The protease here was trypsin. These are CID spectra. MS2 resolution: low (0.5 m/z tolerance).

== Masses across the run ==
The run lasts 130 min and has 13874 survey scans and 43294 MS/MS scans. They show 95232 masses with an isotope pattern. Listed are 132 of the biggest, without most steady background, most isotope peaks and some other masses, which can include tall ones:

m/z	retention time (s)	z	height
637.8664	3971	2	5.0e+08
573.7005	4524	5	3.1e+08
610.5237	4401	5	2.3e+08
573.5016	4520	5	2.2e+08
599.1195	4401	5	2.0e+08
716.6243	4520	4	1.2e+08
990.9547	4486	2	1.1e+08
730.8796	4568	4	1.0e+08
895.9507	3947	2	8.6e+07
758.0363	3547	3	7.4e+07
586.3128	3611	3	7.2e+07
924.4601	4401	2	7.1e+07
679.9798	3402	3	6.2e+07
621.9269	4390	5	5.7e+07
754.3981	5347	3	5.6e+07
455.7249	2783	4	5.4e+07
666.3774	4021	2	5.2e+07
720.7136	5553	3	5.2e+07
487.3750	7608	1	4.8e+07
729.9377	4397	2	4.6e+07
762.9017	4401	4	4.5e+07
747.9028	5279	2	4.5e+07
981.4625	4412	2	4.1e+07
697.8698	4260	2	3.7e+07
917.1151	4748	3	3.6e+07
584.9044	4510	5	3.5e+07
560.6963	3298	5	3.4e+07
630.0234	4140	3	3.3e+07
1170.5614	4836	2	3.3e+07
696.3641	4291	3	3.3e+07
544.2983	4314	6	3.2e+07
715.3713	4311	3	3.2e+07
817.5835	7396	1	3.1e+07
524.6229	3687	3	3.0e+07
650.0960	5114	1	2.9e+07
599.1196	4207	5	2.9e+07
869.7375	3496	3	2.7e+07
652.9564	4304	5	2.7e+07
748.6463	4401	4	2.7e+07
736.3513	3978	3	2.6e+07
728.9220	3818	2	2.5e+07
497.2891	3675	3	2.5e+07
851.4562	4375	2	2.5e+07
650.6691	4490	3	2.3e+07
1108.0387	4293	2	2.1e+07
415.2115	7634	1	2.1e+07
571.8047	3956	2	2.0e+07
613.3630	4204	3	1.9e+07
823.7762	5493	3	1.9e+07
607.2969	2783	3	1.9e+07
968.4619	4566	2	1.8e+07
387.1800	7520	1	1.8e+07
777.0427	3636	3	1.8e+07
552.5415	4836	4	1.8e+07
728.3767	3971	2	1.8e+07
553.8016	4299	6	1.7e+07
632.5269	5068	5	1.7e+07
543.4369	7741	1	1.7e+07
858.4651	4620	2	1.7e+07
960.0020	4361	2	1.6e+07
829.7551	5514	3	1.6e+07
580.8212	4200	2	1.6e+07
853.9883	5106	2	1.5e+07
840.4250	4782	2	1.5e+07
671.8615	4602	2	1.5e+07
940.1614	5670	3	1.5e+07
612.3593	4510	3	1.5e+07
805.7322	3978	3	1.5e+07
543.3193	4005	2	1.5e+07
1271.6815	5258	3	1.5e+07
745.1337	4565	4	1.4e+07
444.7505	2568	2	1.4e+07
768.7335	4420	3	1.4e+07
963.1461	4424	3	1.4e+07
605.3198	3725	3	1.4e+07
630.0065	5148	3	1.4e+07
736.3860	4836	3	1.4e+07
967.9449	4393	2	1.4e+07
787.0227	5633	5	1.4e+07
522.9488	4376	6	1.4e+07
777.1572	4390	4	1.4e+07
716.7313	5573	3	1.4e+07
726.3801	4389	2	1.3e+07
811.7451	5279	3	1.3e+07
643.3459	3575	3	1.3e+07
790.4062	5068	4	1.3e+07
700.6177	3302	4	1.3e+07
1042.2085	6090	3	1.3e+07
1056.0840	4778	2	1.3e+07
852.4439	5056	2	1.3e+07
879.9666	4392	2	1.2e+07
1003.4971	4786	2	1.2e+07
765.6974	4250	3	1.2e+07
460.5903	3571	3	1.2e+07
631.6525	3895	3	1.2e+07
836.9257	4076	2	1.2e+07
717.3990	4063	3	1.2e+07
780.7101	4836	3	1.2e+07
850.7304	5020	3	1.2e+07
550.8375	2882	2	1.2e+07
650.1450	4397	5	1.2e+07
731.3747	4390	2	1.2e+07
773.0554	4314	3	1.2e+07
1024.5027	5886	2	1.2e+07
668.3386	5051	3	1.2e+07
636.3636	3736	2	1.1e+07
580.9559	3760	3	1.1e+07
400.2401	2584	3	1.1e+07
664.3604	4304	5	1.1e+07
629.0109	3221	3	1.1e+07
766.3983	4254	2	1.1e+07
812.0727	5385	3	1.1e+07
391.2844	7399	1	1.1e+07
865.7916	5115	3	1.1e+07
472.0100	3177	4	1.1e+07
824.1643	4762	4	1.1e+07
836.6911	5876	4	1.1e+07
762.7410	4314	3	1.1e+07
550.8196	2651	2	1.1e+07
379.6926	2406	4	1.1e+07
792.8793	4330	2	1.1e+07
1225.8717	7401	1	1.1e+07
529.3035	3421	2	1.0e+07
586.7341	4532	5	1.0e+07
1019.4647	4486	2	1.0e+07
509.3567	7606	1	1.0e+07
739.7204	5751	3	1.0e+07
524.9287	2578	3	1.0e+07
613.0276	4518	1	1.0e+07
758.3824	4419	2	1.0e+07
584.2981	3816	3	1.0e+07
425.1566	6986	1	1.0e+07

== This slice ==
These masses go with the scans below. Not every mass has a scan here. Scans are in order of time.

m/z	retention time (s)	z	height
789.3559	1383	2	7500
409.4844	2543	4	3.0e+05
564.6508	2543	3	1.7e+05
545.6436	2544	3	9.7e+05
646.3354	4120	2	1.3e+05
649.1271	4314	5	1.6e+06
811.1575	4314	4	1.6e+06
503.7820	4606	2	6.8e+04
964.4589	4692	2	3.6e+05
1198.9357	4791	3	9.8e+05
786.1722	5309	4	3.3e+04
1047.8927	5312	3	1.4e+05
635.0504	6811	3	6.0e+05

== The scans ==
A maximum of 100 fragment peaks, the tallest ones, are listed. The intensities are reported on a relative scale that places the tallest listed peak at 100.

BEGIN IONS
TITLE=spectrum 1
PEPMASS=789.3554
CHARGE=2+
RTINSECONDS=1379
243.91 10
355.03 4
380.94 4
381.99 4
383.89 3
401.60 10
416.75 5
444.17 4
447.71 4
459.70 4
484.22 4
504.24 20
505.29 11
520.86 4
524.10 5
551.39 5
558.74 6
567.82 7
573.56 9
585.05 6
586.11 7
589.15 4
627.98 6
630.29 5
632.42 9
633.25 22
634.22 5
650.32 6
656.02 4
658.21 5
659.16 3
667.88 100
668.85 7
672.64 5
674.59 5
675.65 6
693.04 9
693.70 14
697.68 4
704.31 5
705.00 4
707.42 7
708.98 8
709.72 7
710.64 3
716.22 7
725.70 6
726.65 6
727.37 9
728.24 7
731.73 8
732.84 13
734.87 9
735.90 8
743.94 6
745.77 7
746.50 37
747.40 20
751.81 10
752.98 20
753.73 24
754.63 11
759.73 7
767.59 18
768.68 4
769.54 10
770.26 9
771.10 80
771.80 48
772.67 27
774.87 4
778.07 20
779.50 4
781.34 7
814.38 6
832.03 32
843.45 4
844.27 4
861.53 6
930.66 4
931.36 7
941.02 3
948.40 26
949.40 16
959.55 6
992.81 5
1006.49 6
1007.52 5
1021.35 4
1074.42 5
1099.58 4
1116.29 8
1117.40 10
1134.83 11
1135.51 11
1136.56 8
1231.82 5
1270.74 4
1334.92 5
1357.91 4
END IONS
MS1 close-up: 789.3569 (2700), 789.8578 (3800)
Peak labels: 504.24 y4, 633.25 y5 +E, 746.50 y6 +L, 948.40 y8 +SD, 632.42 y11(2+) +EGE, 667.88 y12(2+) +A, 243.91 b2 +(cam)-AD, 444.17 b4 +AE, 630.29 b6 +GE, 832.03 b8 +SD, 1074.42 b10 +LE, 843.45 y7-H2O, 931.36 y8-NH3, 1117.40 y10-NH3, 634.22 y5+i, 747.40 y6+i, 949.40 y8+i
Sequences that fit: {"(cam)-ADAEGESDLENSRK": "toss-up", "AD(cam)AEGESDLENSRK": "long shot"}

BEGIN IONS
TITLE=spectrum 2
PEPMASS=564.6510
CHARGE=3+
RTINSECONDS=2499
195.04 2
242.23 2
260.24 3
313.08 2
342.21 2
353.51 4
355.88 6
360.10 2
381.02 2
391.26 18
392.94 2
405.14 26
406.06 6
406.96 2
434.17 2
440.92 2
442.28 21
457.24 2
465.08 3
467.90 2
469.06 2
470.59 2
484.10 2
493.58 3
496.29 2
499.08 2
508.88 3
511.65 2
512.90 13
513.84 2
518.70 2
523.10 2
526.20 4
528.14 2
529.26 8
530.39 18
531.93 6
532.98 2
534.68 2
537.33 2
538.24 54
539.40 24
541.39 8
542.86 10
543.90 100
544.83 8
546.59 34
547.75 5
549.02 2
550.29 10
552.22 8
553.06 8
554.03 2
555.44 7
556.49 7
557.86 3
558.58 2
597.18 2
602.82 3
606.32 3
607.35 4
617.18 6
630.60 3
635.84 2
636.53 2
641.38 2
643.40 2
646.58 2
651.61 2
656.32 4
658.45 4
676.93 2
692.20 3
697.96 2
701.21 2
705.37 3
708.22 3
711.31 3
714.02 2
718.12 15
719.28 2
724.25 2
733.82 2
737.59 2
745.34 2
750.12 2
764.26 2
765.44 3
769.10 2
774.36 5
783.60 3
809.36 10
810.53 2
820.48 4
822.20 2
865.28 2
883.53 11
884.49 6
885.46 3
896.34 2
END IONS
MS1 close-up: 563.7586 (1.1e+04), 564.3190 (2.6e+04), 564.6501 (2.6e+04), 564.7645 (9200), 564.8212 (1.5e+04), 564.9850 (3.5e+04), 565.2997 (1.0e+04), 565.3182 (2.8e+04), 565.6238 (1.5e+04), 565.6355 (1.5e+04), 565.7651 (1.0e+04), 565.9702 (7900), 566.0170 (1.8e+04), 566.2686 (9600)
Peak labels: 260.24 y2 +LK, 658.45 y6, 883.53 y8 +PQ, 442.28 y8(2+), 809.36 b7, 405.14 b7(2+), 810.53 b7+i, 884.49 y8+i
Sequences that fit: {"(cam)-AGRHC(cam)AVPQLIATLK": "long shot", "AGRH(cam)C(cam)AVPQLIATLK": "long shot"}

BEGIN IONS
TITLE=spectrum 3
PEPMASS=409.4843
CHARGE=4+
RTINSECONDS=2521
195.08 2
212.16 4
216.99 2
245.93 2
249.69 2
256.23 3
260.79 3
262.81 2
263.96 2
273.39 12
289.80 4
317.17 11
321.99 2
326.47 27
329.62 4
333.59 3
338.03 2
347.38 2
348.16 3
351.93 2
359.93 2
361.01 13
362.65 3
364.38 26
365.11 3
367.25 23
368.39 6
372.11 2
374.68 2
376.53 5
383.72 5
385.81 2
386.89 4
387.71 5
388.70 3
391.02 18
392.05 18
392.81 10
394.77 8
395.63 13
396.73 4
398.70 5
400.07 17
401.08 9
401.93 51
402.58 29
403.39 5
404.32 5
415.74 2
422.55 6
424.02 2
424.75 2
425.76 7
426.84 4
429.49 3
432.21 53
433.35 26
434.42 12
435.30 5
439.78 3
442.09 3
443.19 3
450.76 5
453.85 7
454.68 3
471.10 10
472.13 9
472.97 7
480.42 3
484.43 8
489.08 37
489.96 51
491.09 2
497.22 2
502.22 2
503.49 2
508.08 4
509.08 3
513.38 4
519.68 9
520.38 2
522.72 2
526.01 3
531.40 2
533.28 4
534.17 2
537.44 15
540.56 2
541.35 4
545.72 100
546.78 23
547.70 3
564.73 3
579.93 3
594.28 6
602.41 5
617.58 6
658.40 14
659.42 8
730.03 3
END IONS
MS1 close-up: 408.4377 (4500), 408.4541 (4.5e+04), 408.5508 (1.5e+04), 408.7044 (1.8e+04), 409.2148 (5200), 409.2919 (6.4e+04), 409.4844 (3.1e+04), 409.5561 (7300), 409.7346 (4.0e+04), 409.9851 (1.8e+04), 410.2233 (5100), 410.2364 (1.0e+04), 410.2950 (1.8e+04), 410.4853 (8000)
Peak labels: 361.01 y3 +TLK, 432.21 y4 +A, 273.39 y5(2+) +I, 658.40 y6 +L, 489.08 b9(2+), 545.72 b10(2+) +L, 364.38 b10(3+), 401.93 b11(3+) +I, 659.42 y6+i
Sequences that fit: {"AGRHC(cam)AVPQLIATLK": "very likely"}

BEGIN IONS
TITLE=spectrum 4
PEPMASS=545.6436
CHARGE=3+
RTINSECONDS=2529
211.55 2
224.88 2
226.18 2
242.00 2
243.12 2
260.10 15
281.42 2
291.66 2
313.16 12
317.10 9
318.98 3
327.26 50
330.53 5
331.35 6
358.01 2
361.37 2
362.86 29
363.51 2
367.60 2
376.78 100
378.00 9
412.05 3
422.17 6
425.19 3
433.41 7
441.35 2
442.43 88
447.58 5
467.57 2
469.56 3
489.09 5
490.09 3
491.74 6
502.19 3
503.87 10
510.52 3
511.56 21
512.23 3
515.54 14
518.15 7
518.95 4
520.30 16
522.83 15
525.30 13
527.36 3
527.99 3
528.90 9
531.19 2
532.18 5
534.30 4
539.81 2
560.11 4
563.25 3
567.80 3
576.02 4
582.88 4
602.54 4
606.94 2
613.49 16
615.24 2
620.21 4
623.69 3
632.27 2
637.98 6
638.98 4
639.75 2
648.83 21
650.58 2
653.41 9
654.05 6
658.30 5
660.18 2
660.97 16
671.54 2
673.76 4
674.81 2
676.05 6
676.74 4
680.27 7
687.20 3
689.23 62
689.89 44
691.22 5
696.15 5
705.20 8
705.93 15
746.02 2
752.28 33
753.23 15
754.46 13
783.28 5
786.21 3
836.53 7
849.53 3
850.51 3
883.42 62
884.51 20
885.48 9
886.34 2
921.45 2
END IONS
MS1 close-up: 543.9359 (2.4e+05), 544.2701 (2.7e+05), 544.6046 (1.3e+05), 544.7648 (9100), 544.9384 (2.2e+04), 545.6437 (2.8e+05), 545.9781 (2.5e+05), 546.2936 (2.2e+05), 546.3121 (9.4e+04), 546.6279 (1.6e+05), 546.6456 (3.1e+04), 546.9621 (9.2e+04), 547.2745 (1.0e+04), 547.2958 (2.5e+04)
Peak labels: 260.10 y2 +LK, 658.30 y6, 883.42 y8 +PQ, 442.43 y8(2+), 422.17 b4, 653.41 b6 +C(cam)A, 327.26 b6(2+), 752.28 b7 +V, 376.78 b7(2+), 753.23 b7+i, 884.51 y8+i
Sequences that fit: {"AGRHC(cam)AVPQLIATLK": "near certain"}

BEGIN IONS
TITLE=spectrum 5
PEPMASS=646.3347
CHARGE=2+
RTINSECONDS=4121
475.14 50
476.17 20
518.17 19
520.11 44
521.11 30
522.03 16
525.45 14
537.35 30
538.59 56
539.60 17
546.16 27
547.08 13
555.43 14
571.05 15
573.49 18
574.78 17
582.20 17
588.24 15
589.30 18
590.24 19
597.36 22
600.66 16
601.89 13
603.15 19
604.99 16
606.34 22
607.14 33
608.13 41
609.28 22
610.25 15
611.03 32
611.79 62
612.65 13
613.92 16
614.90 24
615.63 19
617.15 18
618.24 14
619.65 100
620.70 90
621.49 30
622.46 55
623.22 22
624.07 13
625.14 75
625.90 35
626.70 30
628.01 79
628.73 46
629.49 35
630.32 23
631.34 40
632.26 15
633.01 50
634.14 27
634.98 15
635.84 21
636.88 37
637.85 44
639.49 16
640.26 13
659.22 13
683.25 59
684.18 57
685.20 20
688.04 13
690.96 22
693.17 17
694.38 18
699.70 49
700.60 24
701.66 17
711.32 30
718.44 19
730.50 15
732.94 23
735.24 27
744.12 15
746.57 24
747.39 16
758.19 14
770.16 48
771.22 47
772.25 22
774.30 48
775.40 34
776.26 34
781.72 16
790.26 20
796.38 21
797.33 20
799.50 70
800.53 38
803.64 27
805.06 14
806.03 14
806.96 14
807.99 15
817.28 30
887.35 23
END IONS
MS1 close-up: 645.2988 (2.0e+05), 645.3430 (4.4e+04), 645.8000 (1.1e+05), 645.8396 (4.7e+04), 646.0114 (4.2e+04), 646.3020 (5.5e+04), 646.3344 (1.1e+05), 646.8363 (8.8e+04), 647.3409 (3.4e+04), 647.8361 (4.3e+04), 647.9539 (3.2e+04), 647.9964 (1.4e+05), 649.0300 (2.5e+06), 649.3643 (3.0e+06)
Peak labels: 475.14 y4, 546.16 y5 +A, 659.22 y6 +L, 774.30 y7 +D, 887.35 y8 +I, 518.17 b4, 817.28 b7 +DLA, 476.17 y4+i, 547.08 y5+i
Sequences that fit: {"(cam)-FSLIDLAGNER": "long shot"}

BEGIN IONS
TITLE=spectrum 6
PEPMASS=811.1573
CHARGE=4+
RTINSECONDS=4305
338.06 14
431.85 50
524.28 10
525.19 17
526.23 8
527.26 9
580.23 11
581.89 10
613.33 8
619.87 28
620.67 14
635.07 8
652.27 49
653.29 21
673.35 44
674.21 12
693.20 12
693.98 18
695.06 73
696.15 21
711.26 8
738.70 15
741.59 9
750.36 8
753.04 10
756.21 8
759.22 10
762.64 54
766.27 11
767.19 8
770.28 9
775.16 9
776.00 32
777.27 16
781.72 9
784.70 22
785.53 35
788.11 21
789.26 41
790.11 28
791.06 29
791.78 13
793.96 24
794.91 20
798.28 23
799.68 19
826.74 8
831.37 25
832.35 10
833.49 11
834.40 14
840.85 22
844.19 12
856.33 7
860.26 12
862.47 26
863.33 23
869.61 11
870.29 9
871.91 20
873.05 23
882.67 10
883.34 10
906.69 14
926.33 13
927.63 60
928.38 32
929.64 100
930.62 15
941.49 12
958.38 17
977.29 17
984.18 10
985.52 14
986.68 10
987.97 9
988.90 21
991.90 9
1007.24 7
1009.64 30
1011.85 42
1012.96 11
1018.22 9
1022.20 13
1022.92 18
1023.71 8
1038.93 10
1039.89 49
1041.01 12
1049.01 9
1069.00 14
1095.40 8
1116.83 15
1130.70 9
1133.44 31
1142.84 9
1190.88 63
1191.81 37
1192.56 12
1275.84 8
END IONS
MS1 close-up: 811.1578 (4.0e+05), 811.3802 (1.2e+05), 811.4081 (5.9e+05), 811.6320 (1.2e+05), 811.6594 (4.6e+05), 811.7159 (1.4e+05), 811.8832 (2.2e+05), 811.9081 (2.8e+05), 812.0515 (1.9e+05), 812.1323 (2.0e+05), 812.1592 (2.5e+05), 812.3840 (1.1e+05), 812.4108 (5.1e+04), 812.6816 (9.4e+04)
Peak labels: 524.28 y4, 652.27 y6 +GA, 862.47 y8 +PL, 431.85 y8(2+), 977.29 y9 +D, 695.06 y14(2+), 984.18 y18(2+), 831.37 b6, 928.38 b7 +P, 581.89 b9(2+) +AY, 927.63 b14(2+), 1011.85 b16(2+) +PA, 1039.89 b17(2+) +G, 1133.44 b19(2+) +GE, 1190.88 b20(2+) +D, 1007.24 y27-H2O(3+), 653.29 y6+i, 832.35 b6+i
Sequences that fit: {"(cam)-FILREDPAYLHYYDPAGGEDPLGAVHLR": "toss-up", "FILRE(cam)DPAYLHYYDPAGGEDPLGAVHLR": "long shot", "FILRED(cam)PAYLHYYDPAGGEDPLGAVHLR": "long shot"}

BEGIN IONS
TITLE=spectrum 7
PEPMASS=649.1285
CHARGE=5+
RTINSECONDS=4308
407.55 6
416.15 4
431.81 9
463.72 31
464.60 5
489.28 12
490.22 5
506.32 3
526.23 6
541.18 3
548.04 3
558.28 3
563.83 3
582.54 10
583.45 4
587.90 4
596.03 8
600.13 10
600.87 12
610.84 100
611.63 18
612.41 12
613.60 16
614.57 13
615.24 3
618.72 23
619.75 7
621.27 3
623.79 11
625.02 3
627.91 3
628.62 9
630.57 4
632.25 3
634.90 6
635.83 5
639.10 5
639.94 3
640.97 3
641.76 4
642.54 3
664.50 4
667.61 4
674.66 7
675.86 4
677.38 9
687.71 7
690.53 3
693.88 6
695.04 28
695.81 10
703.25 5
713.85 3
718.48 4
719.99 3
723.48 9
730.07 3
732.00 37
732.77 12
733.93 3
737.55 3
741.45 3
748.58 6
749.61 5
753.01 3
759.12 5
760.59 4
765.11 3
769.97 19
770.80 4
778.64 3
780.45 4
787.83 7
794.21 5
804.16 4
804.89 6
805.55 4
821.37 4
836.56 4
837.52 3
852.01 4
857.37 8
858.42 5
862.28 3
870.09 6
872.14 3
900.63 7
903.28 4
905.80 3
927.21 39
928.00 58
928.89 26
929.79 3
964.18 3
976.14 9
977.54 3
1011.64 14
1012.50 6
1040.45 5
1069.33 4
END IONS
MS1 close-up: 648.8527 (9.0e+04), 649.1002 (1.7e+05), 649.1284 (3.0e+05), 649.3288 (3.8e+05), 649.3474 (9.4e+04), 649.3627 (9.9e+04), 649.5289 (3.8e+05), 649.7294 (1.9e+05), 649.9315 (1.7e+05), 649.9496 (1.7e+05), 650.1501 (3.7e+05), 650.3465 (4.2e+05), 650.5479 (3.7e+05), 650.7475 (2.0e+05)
Peak labels: 431.81 y8(2+), 977.54 y9 +D, 489.28 y9(2+), 695.04 y14(2+), 463.72 y14(3+), 927.21 b14(2+), 618.72 b14(3+), 976.14 b15(2+) +P, 1011.64 b16(2+) +A, 610.84 y17(3+) or y12(2+)
Sequences that fit: {"(cam)-FILREDPAYLHYYDPAGGEDPLGAVHLR": "long shot", "FILREDPAYLH(cam)YYDPAGGEDPLGAVHLR": "long shot"}

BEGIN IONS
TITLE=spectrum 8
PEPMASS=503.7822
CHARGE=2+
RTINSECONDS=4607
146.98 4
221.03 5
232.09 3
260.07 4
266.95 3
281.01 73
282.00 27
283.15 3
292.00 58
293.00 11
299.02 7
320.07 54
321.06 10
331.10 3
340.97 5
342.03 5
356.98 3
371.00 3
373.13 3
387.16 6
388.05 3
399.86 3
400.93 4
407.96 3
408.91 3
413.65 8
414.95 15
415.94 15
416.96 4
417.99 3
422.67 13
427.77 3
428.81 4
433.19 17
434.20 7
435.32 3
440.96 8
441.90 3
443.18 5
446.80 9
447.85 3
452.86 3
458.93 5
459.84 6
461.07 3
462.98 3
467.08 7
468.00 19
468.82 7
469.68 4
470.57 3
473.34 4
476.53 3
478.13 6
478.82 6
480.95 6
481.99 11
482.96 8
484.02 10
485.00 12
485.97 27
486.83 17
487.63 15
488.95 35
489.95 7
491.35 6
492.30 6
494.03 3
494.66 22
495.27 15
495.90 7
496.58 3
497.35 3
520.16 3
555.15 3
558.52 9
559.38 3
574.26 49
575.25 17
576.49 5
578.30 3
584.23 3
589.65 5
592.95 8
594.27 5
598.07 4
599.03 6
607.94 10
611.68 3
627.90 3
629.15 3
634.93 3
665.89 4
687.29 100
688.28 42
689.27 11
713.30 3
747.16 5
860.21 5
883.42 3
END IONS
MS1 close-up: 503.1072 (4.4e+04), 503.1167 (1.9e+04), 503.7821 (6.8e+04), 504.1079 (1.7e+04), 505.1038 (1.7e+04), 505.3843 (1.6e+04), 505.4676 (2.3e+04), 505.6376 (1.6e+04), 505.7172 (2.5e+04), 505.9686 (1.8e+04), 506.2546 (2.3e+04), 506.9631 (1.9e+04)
Peak labels: 146.98 y1 +K, 260.07 y2 +L, 373.13 y3 +L, 574.26 y5 +SN, 687.29 y6 +I, 320.07 b2 +(cam)-DF, 433.19 b3 +I, 520.16 b4 +S, 414.95 b3-H2O, 292.00 a2, 494.66 prec-H2O(2+), 434.20 b3+i, 575.25 y5+i, 688.28 y6+i
Sequences that fit: {"(cam)-DFISNLLK": "toss-up", "D(cam)FISNLLK": "long shot"}

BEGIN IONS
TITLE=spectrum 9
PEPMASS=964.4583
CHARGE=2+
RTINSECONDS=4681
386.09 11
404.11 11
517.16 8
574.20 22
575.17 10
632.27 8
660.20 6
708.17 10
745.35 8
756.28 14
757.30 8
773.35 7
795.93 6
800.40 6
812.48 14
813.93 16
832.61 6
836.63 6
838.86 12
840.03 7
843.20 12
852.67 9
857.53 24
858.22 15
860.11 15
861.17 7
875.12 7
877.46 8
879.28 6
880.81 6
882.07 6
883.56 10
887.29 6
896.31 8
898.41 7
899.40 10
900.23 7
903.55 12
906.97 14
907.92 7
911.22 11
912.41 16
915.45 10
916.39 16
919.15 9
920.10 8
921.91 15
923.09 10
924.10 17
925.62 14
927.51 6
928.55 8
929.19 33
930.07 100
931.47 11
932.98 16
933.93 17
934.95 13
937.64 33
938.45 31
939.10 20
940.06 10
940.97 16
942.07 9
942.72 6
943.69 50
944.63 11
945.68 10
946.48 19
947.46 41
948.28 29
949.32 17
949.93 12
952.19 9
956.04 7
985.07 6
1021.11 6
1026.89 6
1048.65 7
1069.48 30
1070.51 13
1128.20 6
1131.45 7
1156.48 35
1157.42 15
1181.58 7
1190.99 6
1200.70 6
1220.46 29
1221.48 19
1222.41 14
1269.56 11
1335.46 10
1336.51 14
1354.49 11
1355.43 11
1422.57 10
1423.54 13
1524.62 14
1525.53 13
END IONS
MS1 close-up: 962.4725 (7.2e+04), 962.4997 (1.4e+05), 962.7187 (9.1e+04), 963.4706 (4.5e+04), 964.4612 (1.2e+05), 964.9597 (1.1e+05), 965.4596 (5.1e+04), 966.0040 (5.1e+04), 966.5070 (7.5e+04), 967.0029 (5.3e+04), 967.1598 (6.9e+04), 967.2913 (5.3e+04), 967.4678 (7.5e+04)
Peak labels: 404.11 y3 +EQK, 517.16 y4 +I, 574.20 y5 +G, 800.40 y7 +LL, 1220.46 y10 +PYC(cam), 1422.57 y12 +SD, 813.93 y14(2+) +GF, 857.53 y15(2+) +S, 906.97 y16(2+) +V, 708.17 b7, 1354.49 b12, 1524.62 b14 +GI, 1336.51 b12-H2O, 1221.48 y10+i, 1355.43 b12+i, 1525.53 b14+i
Sequences that fit: {"DVSGFSDPYC(cam)LLGIEQK": "near certain"}

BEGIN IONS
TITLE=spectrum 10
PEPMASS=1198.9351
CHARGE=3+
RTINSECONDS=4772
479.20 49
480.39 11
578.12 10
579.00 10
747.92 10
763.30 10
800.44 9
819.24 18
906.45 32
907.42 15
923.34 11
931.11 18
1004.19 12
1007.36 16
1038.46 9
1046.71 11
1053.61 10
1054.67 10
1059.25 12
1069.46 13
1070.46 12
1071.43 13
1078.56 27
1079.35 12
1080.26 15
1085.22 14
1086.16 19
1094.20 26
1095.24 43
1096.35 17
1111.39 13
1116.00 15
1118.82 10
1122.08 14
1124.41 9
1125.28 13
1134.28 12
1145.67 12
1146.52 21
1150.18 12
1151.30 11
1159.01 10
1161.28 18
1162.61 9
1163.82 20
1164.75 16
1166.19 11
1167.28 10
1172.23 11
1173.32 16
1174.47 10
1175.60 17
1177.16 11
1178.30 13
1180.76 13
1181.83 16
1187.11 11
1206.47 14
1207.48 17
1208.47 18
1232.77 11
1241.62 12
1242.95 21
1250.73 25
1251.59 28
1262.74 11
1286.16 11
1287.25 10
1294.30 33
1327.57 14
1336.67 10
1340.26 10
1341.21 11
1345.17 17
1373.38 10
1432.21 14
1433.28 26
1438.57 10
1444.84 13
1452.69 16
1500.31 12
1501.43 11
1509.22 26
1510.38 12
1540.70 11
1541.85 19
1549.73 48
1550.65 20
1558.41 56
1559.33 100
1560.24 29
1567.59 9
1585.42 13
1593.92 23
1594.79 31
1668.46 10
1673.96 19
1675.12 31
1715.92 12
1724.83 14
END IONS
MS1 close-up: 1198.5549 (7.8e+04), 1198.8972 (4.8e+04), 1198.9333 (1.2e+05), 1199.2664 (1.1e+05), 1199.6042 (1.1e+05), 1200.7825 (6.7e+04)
Peak labels: 479.20 y4, 578.12 y5 +V, 819.24 y7 +QL, 906.45 y8 +S, 1007.36 y9 +T, 1207.48 y11 +LS, 1438.57 y13 +C(cam)A, 1111.39 y21(2+), 1078.56 b21(2+), 1250.73 b24(2+) +C(cam)AL, 1294.30 b25(2+) +S, 1558.41 b30(2+), 1593.92 b31(2+) +A, 1673.96 b32(2+) +C(cam), 480.39 y4+i, 907.42 y8+i
Sequences that fit: {"SVAQRTEDSGLQTQVIAAATQC(cam)ALSTSQLVAC(cam)TK with an M+1 precursor": "likely", "SVAQRTEDSGLQTQVIAAATQ(deam)C(cam)ALSTSQLVAC(cam)TK": "long shot"}

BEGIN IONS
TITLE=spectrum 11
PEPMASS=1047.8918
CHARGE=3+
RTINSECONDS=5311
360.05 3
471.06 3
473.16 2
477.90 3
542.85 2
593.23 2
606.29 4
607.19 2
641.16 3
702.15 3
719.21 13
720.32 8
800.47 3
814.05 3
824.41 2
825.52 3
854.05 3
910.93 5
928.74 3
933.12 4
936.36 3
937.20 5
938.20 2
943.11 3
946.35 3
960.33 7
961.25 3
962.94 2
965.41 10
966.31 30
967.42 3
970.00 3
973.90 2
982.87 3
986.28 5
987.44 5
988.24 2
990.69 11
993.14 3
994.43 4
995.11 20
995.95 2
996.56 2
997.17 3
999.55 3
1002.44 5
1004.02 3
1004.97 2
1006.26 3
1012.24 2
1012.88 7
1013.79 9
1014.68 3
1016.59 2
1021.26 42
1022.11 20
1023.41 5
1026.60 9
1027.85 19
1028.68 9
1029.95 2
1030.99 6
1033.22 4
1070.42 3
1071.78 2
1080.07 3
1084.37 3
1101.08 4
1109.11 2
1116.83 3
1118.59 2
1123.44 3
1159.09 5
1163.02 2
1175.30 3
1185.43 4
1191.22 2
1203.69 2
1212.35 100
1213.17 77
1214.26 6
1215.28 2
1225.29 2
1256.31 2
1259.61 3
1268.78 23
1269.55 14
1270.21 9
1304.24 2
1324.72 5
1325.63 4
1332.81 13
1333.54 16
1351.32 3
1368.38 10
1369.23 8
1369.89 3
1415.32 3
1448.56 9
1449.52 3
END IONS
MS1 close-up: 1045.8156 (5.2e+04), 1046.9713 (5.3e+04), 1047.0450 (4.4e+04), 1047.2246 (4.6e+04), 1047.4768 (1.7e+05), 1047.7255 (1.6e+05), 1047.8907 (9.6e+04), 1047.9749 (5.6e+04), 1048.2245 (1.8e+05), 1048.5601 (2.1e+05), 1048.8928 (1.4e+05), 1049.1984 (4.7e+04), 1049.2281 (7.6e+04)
Peak labels: 965.41 y18(2+), 1212.35 y23(2+), 1268.78 y24(2+) +L, 1332.81 y25(2+) +Q, 1368.38 y26(2+) +A, 1448.56 y27(2+) +C(cam), 966.31 y27(3+), 606.29 b5, 719.21 b6 +L, 607.19 b5+i
Sequences that fit: {"FVC(cam)AQLPNAVLESISVIDTPGILSGEKQR": "very likely"}

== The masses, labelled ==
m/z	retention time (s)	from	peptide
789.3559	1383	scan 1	(cam)-ADAEGESDLENSRK (only a guess)
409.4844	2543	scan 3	AGRHC(cam)AVPQLIATLK
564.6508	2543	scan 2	(cam)-AGRHC(cam)AVPQLIATLK (only a guess)
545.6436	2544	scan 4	AGRHC(cam)AVPQLIATLK
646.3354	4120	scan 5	(cam)-FSLIDLAGNER (only a guess)
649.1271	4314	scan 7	(cam)-FILREDPAYLHYYDPAGGEDPLGAVHLR (only a guess)
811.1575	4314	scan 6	(cam)-FILREDPAYLHYYDPAGGEDPLGAVHLR (uncertain)
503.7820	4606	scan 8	(cam)-DFISNLLK (site uncertain)
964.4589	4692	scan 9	DVSGFSDPYC(cam)LLGIEQK
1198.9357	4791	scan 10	SVAQRTEDSGLQTQVIAAATQC(cam)ALSTSQLVAC(cam)TK with an M+1 precursor (modification uncertain)
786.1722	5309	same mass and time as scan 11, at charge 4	FVC(cam)AQLPNAVLESISVIDTPGILSGEKQR
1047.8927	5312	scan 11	FVC(cam)AQLPNAVLESISVIDTPGILSGEKQR
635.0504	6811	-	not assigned